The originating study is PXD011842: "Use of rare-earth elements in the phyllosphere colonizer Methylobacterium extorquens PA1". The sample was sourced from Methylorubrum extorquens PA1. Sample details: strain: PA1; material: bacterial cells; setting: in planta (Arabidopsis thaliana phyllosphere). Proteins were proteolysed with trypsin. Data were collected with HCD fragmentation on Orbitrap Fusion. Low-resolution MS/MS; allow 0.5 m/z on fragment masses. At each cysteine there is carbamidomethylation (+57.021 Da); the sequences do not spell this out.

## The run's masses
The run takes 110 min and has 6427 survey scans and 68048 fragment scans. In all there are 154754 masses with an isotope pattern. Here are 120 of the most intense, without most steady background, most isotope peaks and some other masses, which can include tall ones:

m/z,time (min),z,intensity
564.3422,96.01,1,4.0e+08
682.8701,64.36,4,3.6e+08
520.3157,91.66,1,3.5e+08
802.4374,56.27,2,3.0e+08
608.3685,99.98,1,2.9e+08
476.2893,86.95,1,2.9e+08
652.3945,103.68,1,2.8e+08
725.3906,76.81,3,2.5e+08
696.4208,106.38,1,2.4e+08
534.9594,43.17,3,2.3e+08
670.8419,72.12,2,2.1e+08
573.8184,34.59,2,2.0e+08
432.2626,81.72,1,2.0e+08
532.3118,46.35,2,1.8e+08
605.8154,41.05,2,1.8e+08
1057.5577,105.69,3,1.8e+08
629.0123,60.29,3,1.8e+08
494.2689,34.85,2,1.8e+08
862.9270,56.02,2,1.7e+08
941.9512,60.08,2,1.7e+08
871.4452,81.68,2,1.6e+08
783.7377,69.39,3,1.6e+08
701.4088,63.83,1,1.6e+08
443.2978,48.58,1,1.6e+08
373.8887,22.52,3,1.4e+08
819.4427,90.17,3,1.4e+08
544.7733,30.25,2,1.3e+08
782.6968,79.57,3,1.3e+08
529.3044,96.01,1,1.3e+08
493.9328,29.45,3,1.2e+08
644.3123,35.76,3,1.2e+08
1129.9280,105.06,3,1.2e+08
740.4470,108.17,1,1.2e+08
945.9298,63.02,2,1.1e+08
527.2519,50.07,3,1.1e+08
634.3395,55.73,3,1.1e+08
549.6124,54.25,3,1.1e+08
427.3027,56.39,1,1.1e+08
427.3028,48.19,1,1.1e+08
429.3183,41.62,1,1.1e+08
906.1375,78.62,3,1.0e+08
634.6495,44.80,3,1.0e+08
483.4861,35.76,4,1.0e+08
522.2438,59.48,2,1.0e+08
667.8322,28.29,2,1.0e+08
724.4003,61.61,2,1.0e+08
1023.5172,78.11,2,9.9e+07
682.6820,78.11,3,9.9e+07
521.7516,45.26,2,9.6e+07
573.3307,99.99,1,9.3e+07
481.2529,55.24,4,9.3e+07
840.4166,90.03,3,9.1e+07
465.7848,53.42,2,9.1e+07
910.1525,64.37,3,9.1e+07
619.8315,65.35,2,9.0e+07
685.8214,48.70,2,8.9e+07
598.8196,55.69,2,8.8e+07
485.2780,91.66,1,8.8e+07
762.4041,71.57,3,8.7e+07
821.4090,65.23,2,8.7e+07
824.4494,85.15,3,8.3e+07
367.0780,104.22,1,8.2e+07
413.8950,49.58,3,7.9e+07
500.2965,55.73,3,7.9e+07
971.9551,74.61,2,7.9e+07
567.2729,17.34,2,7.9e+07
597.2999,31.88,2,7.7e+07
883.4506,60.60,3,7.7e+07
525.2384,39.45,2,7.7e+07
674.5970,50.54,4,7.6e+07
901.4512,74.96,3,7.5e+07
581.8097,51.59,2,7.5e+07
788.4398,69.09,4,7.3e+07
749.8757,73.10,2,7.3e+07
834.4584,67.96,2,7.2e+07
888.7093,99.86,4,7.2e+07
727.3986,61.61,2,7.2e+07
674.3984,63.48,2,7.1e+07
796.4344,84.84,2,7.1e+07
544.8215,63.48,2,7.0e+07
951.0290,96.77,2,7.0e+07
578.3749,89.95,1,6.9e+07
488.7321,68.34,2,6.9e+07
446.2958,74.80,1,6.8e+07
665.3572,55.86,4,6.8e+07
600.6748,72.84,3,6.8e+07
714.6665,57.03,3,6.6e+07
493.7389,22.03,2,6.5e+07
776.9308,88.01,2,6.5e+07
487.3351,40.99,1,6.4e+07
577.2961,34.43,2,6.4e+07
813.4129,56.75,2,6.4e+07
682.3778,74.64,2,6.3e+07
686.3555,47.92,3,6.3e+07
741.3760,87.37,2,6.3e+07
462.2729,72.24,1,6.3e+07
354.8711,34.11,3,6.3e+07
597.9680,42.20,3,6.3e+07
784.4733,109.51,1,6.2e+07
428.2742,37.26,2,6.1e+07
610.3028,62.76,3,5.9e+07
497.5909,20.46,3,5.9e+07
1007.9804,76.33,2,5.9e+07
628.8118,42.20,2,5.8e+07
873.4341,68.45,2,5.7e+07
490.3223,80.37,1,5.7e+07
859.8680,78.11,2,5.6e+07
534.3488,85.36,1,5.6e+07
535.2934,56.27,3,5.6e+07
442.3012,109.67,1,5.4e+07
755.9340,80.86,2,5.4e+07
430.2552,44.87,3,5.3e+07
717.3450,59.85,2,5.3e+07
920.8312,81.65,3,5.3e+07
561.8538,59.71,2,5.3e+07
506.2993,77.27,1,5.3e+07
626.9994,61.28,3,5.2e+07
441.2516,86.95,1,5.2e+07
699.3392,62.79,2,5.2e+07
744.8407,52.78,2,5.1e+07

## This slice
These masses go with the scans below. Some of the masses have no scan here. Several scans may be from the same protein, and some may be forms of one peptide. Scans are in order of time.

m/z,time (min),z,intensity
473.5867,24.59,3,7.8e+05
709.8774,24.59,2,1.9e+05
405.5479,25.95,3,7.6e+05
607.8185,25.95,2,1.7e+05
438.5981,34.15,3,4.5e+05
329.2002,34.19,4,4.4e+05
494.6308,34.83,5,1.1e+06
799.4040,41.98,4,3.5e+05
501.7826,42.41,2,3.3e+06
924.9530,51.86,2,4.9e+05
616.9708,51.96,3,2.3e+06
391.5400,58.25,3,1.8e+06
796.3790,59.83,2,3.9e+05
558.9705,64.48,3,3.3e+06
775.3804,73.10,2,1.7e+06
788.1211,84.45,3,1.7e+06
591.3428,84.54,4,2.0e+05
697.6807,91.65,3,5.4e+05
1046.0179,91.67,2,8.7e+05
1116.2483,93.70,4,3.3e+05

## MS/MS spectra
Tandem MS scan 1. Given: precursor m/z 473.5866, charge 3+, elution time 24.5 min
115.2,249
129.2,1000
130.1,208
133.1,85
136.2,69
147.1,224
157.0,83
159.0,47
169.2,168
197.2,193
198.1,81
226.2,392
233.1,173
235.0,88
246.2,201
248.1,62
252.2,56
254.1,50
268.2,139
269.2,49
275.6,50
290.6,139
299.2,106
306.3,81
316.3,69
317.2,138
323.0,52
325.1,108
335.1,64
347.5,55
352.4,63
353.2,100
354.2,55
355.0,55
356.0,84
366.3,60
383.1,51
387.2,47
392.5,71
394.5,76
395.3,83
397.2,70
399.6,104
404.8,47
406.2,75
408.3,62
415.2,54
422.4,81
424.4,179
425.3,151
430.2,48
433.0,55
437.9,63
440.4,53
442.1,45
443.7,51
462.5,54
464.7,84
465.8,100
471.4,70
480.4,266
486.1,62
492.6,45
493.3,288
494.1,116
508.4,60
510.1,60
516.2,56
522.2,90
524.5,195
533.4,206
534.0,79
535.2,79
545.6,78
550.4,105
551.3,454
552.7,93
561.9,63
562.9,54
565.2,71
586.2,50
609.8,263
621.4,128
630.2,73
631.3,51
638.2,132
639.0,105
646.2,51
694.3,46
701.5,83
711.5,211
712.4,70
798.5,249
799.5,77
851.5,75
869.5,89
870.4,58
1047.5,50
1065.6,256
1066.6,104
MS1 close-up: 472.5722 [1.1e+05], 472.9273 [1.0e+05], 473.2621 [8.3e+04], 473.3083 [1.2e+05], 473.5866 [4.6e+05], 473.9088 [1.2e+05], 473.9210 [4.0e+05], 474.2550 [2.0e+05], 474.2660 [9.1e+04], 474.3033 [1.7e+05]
Proposed peptide: GAPKPVASCAYAVK
Confidence in the match: 99%
Protein: NADH-quinone oxidoreductase (KEC54_06145, A0AAX3WHX7, Methylorubrum extorquens)
Peak labels: 129.2 b2 or y1-18; 136.2 imm. Y; 147.1 y1; 226.2 b3; 246.2 y2; 317.2 y3; 480.4 y4; 524.5 y10-18^2; 550.4 b6; 551.3 y5; 621.4 b7; 711.5 y6; 712.4 y6 isotope; 798.5 y7; 799.5 y7 isotope; 869.5 y8; 870.4 y8 isotope; 1065.6 y10; 1066.6 y10 isotope

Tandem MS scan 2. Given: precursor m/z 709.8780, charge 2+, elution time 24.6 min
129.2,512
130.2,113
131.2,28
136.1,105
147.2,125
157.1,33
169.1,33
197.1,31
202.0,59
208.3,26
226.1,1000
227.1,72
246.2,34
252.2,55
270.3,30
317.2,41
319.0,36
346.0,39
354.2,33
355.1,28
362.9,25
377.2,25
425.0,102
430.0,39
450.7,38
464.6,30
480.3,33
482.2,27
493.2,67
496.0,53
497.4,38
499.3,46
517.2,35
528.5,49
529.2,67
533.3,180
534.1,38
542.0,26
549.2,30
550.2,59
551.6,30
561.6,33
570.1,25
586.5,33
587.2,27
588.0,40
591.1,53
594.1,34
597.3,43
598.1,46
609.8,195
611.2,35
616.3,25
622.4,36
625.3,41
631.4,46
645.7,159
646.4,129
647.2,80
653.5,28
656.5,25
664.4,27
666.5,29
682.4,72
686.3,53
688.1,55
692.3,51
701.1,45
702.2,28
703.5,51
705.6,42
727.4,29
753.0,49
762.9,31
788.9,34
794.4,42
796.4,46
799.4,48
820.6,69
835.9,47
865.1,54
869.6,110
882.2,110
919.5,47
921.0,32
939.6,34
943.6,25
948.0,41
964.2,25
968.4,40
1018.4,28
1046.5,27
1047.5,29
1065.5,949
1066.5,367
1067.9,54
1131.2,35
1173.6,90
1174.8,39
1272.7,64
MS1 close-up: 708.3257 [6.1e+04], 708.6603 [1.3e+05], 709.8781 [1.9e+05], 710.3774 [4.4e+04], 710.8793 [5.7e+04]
Same neutral mass as scan 1, at another charge and at about the same time. The peaks in common include scan 1's b3, y1, y2, y3, y4, y8 and y10.
Proposed peptide: GAPKPVASCAYAVK
Confidence in the match: 99%
Protein: NADH-quinone oxidoreductase (KEC54_06145, A0AAX3WHX7, Methylorubrum extorquens)
Peak labels: 129.2 b2; 136.1 imm. Y; 147.2 y1; 226.1 b3; 246.2 y2; 317.2 y3; 354.2 b4; 480.3 y4; 533.3 b6-17 or y5-18; 645.7 y12^2; 869.6 y8; 939.6 b10; 1047.5 y10-18; 1065.5 y10; 1066.5 y10 isotope; 1173.6 b12; 1174.8 b12 isotope

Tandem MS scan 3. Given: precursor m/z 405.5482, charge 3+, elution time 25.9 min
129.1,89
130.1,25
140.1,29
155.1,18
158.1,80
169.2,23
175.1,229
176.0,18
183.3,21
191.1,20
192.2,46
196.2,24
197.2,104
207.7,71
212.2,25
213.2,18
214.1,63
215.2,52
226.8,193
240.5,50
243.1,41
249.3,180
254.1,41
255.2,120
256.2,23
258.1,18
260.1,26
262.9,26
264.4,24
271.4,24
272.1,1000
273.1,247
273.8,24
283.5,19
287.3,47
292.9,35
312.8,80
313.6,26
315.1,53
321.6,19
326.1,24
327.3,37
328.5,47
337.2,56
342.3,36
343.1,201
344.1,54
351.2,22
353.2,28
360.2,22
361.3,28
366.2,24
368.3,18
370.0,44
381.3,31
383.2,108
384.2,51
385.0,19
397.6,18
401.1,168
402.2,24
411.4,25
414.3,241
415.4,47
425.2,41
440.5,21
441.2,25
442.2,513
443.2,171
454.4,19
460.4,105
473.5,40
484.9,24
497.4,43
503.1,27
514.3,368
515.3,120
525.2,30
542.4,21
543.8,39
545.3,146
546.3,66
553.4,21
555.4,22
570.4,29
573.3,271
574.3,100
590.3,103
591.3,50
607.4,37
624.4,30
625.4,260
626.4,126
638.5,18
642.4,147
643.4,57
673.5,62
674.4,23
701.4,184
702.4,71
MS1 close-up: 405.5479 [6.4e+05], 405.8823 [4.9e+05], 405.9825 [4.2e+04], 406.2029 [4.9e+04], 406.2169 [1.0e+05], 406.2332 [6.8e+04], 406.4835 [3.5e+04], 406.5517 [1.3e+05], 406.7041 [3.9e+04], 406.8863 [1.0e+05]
Proposed peptide: GREVMQIEPR
Confidence in the match: 99%
Protein: NADH-quinone oxidoreductase (KEC54_06145, A0AAX3WHX7, Methylorubrum extorquens)
Peak labels: 175.1 y1; 214.1 b2; 255.2 y2-17; 272.1 y2; 315.1 a3; 343.1 b3; 383.2 y3-18; 401.1 y3; 402.2 y3 isotope; 442.2 b4; 443.2 b4 isotope; 514.3 y4; 515.3 y4 isotope; 573.3 b5; 574.3 b5 isotope; 642.4 y5; 643.4 y5 isotope; 701.4 b6; 702.4 b6 isotope

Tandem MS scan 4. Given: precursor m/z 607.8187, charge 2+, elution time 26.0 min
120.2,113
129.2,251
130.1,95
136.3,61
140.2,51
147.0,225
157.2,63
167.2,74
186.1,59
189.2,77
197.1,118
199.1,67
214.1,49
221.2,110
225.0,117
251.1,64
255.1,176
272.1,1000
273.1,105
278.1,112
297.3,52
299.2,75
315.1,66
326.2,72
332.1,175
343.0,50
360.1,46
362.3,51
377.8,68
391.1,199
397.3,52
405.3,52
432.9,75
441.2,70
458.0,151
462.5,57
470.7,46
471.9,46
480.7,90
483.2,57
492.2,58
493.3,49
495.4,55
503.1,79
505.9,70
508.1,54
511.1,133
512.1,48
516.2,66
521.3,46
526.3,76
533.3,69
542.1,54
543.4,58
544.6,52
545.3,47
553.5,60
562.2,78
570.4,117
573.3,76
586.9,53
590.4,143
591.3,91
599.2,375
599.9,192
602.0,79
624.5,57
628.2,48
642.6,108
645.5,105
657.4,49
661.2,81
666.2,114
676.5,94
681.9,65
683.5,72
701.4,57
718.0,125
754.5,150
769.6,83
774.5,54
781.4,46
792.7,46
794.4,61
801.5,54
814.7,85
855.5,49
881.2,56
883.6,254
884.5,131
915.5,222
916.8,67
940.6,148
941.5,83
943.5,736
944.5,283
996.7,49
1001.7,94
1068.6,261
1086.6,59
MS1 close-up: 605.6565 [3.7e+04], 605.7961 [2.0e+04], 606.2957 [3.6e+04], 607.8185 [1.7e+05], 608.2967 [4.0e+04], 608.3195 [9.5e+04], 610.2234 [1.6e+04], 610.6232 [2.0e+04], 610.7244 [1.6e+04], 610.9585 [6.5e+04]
Same neutral mass as scan 3, at another charge and at about the same time. Shared peaks include that scan's b2, b3, b5, b6, y2 and y5.
Proposed peptide: GREVMQIEPR
Confidence in the match: 95%
Protein: NADH-quinone oxidoreductase (KEC54_06145, A0AAX3WHX7, Methylorubrum extorquens)
Peak labels: 157.2 y1-18; 186.1 a2; 197.1 b2-17; 214.1 b2; 255.1 y2-17; 272.1 y2; 315.1 a3; 326.2 b3-17; 343.0 b3; 573.3 b5; 599.2 precursor-18^2; 642.6 y5; 701.4 b6; 855.5 y7-17; 943.5 b8; 944.5 b8 isotope; 1001.7 y8

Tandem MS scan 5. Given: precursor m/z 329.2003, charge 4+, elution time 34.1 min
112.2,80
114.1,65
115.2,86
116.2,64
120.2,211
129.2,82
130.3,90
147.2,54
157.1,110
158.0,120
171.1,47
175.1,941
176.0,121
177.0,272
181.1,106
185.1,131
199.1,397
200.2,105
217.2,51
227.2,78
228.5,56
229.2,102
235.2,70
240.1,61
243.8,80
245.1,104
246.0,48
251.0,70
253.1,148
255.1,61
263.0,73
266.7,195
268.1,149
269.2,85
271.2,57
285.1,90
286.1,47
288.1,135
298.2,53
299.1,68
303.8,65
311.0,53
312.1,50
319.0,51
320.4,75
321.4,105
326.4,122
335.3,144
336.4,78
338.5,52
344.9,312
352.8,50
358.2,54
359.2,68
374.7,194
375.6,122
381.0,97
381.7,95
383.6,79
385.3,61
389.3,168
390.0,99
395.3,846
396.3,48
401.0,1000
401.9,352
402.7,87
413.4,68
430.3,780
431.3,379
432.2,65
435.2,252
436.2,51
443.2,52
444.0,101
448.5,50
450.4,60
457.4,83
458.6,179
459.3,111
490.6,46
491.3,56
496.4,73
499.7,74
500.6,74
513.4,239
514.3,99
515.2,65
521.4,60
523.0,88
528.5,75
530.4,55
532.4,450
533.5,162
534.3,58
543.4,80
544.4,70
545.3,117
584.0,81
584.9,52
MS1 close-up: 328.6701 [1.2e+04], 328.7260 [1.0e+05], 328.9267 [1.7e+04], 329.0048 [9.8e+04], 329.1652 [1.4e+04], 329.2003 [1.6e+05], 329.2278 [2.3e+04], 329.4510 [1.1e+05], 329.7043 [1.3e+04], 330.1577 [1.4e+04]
Proposed peptide: LQRLDRPFLR
Confidence in the match: 98%
Protein: NADH-quinone oxidoreductase (KEC54_06145, A0AAX3WHX7, Methylorubrum extorquens)
Peak labels: 120.2 imm. F; 157.1 y1-18; 175.1 y1; 288.1 y2; 344.9 y5^2; 401.0 y9^3; 435.2 y3; 436.2 y3 isotope; 458.6 y7^2; 532.4 y4; 533.5 y4 isotope

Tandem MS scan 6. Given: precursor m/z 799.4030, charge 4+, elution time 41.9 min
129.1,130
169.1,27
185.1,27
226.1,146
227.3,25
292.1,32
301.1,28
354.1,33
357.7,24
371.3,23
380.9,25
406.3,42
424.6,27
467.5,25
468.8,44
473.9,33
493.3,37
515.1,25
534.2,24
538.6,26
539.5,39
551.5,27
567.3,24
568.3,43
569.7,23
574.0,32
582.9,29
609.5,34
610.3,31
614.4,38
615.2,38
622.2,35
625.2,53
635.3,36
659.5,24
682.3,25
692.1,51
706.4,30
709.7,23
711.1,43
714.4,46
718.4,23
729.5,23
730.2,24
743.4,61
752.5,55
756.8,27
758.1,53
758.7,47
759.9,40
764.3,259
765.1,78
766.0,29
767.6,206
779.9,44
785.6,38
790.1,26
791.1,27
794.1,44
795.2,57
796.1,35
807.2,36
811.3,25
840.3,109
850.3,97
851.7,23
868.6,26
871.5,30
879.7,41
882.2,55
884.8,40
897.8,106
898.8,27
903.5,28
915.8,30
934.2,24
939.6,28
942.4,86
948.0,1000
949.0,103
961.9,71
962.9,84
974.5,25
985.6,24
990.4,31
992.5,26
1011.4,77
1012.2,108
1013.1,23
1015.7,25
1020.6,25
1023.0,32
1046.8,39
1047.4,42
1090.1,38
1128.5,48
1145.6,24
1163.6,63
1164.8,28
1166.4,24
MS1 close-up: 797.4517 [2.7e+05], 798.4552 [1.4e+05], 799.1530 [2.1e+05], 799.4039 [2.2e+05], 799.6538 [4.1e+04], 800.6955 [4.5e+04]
Compared with scan 2, the neutral mass is about 1775.84 Da heavier. Recurring here: scan 2's b2, b3 and b10.
Proposed peptide: GAPKPVASCAYAVKDCRPGPN[+0.9840]GEPPEVLTR
Confidence in the match: 60%
Other candidates: GAPKPVASCAYAVKDCRPGPNGEPPEVLTR picked at isotope +1, 30%
The extra dalton could be deamidation or an isotope peak.
Protein: NADH-quinone oxidoreductase (KEC54_06145, A0AAX3WHX7, Methylorubrum extorquens)
Peak labels, taking the likeliest candidate: 129.1 b2; 226.1 b3; 714.4 y6; 840.3 y15^2; 850.3 b9-18; 897.8 y16^2; 939.6 b10; 948.0 y26^3

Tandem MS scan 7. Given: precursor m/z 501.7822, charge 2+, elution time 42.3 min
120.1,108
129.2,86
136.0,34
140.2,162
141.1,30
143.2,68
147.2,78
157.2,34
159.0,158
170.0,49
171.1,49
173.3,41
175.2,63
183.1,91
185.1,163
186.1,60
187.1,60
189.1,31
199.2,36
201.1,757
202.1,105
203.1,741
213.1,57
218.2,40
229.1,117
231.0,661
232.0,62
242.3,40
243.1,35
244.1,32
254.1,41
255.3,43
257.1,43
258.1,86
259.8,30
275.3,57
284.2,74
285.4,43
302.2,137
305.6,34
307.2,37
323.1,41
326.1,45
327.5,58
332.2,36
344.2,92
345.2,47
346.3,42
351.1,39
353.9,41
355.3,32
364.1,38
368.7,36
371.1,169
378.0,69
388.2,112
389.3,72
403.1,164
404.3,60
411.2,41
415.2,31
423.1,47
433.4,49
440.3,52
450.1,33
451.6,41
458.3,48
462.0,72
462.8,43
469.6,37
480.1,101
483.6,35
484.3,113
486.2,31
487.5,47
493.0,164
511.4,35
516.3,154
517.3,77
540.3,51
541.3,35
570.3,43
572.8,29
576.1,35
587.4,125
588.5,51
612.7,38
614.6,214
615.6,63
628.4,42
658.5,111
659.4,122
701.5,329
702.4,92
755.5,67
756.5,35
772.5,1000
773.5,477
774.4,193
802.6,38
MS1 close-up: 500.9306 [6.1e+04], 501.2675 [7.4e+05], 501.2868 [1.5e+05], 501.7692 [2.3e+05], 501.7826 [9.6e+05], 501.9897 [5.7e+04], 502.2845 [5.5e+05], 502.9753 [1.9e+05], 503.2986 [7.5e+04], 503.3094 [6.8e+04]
Proposed peptide: TEASLLNVR
Confidence in the match: 99%
Protein: NADH-quinone oxidoreductase (KEC54_06145, A0AAX3WHX7, Methylorubrum extorquens)
Peak labels: 157.2 y1-18; 175.2 y1; 203.1 a2; 213.1 b2-18; 231.0 b2; 284.2 b3-18; 302.2 b3; 388.2 y3; 484.3 y4-17 or b5-18; 493.0 precursor-18^2; 701.5 y6; 702.4 y6 isotope; 755.5 y7-17; 756.5 y7-17 isotope; 772.5 y7; 773.5 y7 isotope

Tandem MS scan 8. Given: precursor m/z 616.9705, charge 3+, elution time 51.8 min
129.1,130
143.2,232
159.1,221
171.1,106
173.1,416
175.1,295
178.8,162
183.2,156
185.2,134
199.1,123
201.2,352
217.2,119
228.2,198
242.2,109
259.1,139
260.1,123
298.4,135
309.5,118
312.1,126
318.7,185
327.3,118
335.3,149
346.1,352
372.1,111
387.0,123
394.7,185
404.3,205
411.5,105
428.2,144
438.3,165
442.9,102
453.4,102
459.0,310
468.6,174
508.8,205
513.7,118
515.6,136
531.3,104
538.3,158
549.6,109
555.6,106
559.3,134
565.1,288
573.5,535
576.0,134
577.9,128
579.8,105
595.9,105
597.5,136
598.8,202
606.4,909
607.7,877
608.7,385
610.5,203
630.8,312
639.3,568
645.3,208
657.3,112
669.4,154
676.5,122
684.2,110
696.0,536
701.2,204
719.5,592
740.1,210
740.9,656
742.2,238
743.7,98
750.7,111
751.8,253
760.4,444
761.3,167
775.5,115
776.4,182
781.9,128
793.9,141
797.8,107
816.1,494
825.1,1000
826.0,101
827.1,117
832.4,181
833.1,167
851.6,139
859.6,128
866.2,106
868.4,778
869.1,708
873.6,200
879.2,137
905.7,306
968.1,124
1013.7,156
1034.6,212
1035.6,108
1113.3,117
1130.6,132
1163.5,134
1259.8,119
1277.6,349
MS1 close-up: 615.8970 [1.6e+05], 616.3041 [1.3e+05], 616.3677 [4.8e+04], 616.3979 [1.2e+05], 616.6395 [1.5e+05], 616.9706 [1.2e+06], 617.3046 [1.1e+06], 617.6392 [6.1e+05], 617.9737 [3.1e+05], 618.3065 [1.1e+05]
Proposed peptide: ISEEINEEWISDKTR
Confidence in the match: 99%
Protein: NADH-quinone oxidoreductase (KEC54_06145, A0AAX3WHX7, Methylorubrum extorquens)
Peak labels: 159.1 imm. W; 173.1 a2; 175.1 y1; 183.2 b2-18; 201.2 b2; 404.3 y3; 453.4 y7^2; 606.4 y5; 639.3 y10^2; 696.0 y11^2; 719.5 y6; 760.4 y12^2; 825.1 y13^2; 868.4 y14^2; 905.7 y7; 1034.6 y8; 1035.6 y8 isotope; 1130.6 b9; 1163.5 y9; 1277.6 y10

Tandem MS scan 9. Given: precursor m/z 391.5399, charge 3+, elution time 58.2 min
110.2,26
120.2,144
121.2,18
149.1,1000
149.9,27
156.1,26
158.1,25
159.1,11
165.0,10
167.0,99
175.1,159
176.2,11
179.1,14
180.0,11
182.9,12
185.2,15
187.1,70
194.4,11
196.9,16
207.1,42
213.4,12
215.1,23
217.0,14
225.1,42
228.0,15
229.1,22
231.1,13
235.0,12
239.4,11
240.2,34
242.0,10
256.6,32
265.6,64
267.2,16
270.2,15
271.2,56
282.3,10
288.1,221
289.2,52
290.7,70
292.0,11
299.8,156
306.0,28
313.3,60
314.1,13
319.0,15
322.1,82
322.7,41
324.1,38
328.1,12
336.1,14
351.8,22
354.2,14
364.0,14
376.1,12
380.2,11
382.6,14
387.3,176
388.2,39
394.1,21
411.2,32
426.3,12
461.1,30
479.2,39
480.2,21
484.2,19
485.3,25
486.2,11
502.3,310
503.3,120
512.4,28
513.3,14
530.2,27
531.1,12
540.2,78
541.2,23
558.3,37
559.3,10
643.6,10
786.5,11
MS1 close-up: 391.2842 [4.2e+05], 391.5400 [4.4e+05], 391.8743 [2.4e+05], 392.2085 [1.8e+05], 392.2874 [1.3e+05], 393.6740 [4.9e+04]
Proposed peptide: GEHSFLDVLR
Confidence in the match: 99%
Protein: NADH-quinone oxidoreductase (KEC54_06145, A0AAX3WHX7, Methylorubrum extorquens)
Peak labels: 110.2 imm. H; 120.2 imm. F; 158.1 y1-17; 175.1 y1; 187.1 b2; 288.1 y2; 306.0 b3-18; 324.1 b3; 387.3 y3; 388.2 y3 isotope; 411.2 b4; 502.3 y4; 503.3 y4 isotope; 540.2 b5-18; 541.2 b5-18 isotope

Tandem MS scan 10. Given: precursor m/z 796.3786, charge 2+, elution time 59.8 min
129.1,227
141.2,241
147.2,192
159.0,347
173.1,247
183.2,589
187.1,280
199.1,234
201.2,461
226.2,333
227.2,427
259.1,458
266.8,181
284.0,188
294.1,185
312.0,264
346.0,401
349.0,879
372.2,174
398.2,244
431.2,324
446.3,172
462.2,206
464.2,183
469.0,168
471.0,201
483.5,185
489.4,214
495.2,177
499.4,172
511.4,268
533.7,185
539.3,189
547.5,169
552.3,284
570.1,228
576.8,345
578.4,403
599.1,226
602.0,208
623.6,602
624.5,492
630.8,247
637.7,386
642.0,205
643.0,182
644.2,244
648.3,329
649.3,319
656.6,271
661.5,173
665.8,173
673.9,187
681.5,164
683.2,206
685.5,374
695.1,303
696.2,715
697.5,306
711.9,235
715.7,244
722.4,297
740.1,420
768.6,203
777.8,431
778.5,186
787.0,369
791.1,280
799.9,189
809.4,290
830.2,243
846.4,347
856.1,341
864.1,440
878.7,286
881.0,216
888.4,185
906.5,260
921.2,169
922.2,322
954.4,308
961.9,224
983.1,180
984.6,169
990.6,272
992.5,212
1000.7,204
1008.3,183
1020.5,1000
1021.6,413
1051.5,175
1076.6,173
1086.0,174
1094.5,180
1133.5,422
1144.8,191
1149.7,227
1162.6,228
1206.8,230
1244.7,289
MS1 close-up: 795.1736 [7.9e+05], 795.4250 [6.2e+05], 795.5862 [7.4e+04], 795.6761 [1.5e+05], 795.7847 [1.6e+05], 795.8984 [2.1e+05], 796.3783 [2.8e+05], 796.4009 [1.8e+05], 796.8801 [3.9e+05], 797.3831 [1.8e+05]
Against scan 8, the neutral mass is about 257.15 Da lighter. Recurring here: scan 8's b2. Shifted by that mass: scan 8's y3 to 147.2 (y1 here), y5 to 349.0 (y3 here), y6 to 462.2 (y4 here), y7 to 648.3 (y5 here), y9 to 906.5 (y7 here).
Proposed peptide: ISEEINEEWISDK
Confidence in the match: 99%
Protein: NADH-quinone oxidoreductase (KEC54_06145, A0AAX3WHX7, Methylorubrum extorquens)
Peak labels: 129.1 y1-18; 147.2 y1; 159.0 imm. W; 173.1 a2; 183.2 b2-18; 201.2 b2; 349.0 y3; 462.2 y4; 648.3 y5; 696.2 y11^2; 740.1 y12^2; 888.4 y7-18; 906.5 y7; 1020.5 y8; 1021.6 y8 isotope; 1133.5 y9

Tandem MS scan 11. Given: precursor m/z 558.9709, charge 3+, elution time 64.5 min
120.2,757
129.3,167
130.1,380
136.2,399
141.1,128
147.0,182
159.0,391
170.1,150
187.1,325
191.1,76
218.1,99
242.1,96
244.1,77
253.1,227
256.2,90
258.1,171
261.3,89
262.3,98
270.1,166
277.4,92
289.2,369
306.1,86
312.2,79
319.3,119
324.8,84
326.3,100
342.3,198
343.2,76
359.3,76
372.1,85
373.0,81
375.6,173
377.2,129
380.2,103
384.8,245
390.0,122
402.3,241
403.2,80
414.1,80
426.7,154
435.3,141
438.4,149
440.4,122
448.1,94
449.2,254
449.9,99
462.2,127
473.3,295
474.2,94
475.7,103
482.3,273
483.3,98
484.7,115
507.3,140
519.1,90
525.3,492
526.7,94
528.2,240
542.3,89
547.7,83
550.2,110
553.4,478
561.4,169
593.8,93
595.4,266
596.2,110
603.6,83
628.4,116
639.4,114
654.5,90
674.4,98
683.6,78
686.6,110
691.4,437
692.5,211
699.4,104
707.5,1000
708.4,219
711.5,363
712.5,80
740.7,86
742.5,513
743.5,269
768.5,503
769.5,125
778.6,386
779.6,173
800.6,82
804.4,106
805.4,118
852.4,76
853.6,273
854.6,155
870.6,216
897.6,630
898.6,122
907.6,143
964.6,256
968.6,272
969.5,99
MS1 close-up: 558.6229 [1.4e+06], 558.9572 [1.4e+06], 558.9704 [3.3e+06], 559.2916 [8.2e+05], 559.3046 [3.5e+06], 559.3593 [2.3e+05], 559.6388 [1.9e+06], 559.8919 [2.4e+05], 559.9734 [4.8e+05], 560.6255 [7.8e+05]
Proposed peptide: LRPASWGEAFSAIAAK
Confidence in the match: 99%
Protein: NADH-quinone oxidoreductase (KEC54_06145, A0AAX3WHX7, Methylorubrum extorquens)
Peak labels: 120.2 imm. F; 159.0 imm. W; 218.1 y2; 289.2 y3; 384.8 b7^2; 390.0 y8^2; 402.3 y4; 403.2 y4 isotope; 438.4 b4; 507.3 b5-18; 525.3 b5; 553.4 precursor-18^3; 683.6 a6; 707.5 y7; 708.4 y7 isotope; 711.5 b6; 712.5 b6 isotope; 768.5 b7; 769.5 b7 isotope; 778.6 y8; 779.6 y8 isotope; 897.6 b8; 898.6 b8 isotope; 907.6 y9; 964.6 y10; 968.6 b9; 969.5 b9 isotope

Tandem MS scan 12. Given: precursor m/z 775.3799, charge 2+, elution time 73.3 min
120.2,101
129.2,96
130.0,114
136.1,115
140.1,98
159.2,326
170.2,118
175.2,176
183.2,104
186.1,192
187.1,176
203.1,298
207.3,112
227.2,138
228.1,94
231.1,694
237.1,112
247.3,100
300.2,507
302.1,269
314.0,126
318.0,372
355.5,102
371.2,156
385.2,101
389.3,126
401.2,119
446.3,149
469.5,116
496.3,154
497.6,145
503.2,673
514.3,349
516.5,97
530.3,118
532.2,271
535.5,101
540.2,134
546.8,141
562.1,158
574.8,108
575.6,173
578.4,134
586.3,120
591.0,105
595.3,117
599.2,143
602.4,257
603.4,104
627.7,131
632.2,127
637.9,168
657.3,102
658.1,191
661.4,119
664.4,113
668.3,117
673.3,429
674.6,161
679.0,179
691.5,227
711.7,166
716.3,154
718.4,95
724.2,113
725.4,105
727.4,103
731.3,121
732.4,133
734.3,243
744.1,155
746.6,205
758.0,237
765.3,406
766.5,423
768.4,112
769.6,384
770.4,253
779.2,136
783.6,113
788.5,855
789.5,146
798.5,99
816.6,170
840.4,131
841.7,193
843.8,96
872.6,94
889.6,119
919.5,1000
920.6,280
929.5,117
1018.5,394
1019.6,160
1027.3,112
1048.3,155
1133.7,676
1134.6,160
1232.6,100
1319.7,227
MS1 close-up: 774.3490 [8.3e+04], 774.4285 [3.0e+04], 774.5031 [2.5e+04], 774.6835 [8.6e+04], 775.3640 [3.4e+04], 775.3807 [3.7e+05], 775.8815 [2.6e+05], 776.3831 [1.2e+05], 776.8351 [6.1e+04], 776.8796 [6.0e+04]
Proposed peptide: TESVDVMDAVGSAIR
Confidence in the match: 99%
Protein: NADH-quinone oxidoreductase (KEC54_06145, A0AAX3WHX7, Methylorubrum extorquens)
Peak labels: 175.2 y1; 203.1 a2; 231.1 b2; 300.2 b3-18; 318.0 b3; 389.3 a4; 446.3 y4; 503.2 y5; 514.3 b5-18; 532.2 b5; 602.4 y6; 603.4 y6 isotope; 673.3 y7; 766.5 precursor-18^2; 788.5 y8; 789.5 y8 isotope; 919.5 y9; 920.6 y9 isotope; 1018.5 y10; 1019.6 y10 isotope; 1133.7 y11; 1134.6 y11 isotope; 1232.6 y12; 1319.7 y13

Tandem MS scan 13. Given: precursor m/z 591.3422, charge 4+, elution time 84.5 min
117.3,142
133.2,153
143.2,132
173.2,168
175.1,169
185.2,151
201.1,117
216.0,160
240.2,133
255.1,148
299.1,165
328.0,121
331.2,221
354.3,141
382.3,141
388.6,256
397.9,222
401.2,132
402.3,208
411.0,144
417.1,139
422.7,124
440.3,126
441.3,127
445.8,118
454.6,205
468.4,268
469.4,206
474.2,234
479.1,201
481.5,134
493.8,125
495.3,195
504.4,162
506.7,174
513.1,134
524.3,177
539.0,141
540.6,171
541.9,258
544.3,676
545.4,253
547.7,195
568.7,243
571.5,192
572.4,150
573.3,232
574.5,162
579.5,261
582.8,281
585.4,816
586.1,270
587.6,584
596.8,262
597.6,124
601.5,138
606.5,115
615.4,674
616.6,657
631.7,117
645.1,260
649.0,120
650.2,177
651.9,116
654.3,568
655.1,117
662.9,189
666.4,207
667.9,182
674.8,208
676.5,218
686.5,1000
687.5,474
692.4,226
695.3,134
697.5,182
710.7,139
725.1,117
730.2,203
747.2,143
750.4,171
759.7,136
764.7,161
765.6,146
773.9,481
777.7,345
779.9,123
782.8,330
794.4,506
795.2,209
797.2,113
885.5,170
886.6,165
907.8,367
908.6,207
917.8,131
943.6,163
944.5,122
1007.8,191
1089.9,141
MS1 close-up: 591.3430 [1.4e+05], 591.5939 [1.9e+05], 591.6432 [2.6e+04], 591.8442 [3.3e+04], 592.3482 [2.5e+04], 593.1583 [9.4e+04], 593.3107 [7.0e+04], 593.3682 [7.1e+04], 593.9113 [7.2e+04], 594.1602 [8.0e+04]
Proposed peptide: QAERPLVIVGEGGLGSLAAAAALAK
Confidence in the match: 99%
Protein: NADH-quinone oxidoreductase (KEC54_06145, A0AAX3WHX7, Methylorubrum extorquens)
Peak labels: 201.1 y2-17; 331.2 y3; 397.9 b7^2; 402.3 y4; 544.3 y6; 545.4 y6 isotope; 586.1 y14^2; 615.4 y7; 654.3 b13^2; 686.5 y8; 687.5 y8 isotope; 695.3 b6; 710.7 b14^2; 773.9 b16-18^2 or b16-17^2; 782.8 b16^2; 794.4 b7; 795.2 b7 isotope; 886.6 y10; 943.6 y11; 944.5 y11 isotope

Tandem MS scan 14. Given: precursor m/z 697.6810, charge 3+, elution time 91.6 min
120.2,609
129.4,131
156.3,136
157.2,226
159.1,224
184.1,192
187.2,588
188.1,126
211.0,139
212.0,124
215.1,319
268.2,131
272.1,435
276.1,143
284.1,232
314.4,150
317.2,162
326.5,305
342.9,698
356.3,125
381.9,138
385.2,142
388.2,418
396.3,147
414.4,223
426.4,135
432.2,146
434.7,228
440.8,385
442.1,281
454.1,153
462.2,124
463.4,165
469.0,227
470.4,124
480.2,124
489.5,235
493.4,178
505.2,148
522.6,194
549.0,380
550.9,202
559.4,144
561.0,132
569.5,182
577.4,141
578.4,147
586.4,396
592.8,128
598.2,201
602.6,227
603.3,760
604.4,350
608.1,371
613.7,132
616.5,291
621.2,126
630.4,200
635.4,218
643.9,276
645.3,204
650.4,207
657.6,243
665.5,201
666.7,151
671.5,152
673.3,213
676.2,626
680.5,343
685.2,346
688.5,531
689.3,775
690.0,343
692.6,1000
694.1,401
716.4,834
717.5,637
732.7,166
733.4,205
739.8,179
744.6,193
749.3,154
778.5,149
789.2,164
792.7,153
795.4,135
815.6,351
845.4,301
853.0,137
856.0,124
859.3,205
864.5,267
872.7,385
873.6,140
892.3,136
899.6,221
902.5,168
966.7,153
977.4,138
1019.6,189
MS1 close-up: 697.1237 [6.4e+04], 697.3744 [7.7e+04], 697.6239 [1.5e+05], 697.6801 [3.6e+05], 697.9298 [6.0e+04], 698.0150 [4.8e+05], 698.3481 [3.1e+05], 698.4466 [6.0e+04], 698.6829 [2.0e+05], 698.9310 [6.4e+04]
Proposed peptide: DVGAVTDGWNGFGVLNTAAAR
Confidence in the match: 99%
Protein: NADH-quinone oxidoreductase (KEC54_06145, A0AAX3WHX7, Methylorubrum extorquens)
Peak labels: 120.2 imm. F; 159.1 imm. W; 187.2 a2; 215.1 b2; 272.1 b3; 317.2 y3; 388.2 y4; 442.1 b5; 603.3 y6; 604.4 y6 isotope; 688.5 b14^2; 689.3 y13^2; 716.4 y7; 815.6 y8; 872.7 y9; 873.6 y9 isotope; 1019.6 y10

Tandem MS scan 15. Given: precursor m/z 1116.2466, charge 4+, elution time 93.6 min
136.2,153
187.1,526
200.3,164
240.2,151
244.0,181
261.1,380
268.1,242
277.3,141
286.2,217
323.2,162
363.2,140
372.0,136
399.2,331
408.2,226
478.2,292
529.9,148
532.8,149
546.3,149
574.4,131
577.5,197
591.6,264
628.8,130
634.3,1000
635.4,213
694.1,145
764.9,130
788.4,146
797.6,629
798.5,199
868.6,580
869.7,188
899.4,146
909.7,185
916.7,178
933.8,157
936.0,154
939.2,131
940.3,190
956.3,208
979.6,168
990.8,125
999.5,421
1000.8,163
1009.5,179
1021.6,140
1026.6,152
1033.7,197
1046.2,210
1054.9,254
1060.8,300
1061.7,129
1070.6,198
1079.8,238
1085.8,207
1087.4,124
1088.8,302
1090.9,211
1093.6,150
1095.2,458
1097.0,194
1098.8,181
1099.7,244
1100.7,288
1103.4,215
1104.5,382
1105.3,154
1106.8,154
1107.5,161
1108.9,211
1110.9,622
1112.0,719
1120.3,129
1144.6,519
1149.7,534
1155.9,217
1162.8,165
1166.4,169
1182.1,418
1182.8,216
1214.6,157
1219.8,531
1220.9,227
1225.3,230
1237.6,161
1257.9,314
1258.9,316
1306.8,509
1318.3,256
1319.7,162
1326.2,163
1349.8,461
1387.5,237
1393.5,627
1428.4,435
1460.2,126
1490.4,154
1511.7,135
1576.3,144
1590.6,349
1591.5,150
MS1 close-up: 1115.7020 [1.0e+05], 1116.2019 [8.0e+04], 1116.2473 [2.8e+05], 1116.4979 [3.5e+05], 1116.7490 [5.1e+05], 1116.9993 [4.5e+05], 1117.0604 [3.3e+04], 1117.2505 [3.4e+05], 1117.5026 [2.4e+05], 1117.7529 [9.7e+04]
Proposed peptide: EGVMEFLLINHPLDCPICDQGGHCDLQDQAMAYGVDSTR
Confidence in the match: 99%
Protein: NADH-quinone oxidoreductase (KEC54_06145, A0AAX3WHX7, Methylorubrum extorquens)
Peak labels: 136.2 imm. Y; 187.1 b2; 268.1 b3-18; 286.2 b3; 363.2 y3; 399.2 b4-18 or y7^2; 478.2 y4; 546.3 b5; 577.5 y5; 634.3 y6; 635.4 y6 isotope; 788.4 b7-18; 797.6 y7; 798.5 y7 isotope; 868.6 y8; 869.7 y8 isotope; 933.8 b16^2; 999.5 y9; 1060.8 y28^3; 1070.6 y10; 1088.8 b28^3; 1112.0 precursor-18^4; 1144.6 y30^3; 1162.8 y21^2; 1182.1 y31^3; 1182.8 b20-18^2; 1219.8 y32^3 or b21^2; 1590.6 y28^2

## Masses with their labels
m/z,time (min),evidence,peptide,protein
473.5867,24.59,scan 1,GAPKPVASCAYAVK,NADH-quinone oxidoreductase (A0AAX3WHX7)
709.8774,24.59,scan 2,GAPKPVASCAYAVK,NADH-quinone oxidoreductase (A0AAX3WHX7)
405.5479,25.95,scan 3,GREVMQIEPR,NADH-quinone oxidoreductase (A0AAX3WHX7)
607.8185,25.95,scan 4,GREVMQIEPR,NADH-quinone oxidoreductase (A0AAX3WHX7)
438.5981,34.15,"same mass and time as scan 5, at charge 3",LQRLDRPFLR,NADH-quinone oxidoreductase (A0AAX3WHX7)
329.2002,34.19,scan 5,LQRLDRPFLR,NADH-quinone oxidoreductase (A0AAX3WHX7)
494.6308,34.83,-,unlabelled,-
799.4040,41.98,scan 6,GAPKPVASCAYAVKDCRPGPN[+0.9840]GEPPEVLTR (uncertain),NADH-quinone oxidoreductase (A0AAX3WHX7)
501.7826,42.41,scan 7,TEASLLNVR,NADH-quinone oxidoreductase (A0AAX3WHX7)
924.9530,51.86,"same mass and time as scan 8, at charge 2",ISEEINEEWISDKTR,NADH-quinone oxidoreductase (A0AAX3WHX7)
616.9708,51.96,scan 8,ISEEINEEWISDKTR,NADH-quinone oxidoreductase (A0AAX3WHX7)
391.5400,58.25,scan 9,GEHSFLDVLR,NADH-quinone oxidoreductase (A0AAX3WHX7)
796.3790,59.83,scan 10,ISEEINEEWISDK,NADH-quinone oxidoreductase (A0AAX3WHX7)
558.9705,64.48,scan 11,LRPASWGEAFSAIAAK,NADH-quinone oxidoreductase (A0AAX3WHX7)
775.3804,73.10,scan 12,TESVDVMDAVGSAIR,NADH-quinone oxidoreductase (A0AAX3WHX7)
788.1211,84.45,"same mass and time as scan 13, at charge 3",QAERPLVIVGEGGLGSLAAAAALAK,NADH-quinone oxidoreductase (A0AAX3WHX7)
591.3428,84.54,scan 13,QAERPLVIVGEGGLGSLAAAAALAK,NADH-quinone oxidoreductase (A0AAX3WHX7)
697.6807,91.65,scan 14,DVGAVTDGWNGFGVLNTAAAR,NADH-quinone oxidoreductase (A0AAX3WHX7)
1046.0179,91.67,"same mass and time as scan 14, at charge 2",DVGAVTDGWNGFGVLNTAAAR,NADH-quinone oxidoreductase (A0AAX3WHX7)
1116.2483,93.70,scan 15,EGVMEFLLINHPLDCPICDQGGHCDLQDQAMAYGVDSTR,NADH-quinone oxidoreductase (A0AAX3WHX7)

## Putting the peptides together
- Scans 1, 2, 3, 4, 5, 6, 7, 8, 9, 10, 11, 12, 13, 14 and 15: 13 peptides of NADH-quinone oxidoreductase (KEC54_06145, A0AAX3WHX7, Methylorubrum extorquens). These scans cover residues 54-83, 92-130, 226-240, 245-269, 277-286, 291-306, 385-393 and 435-490 of its 688 residues.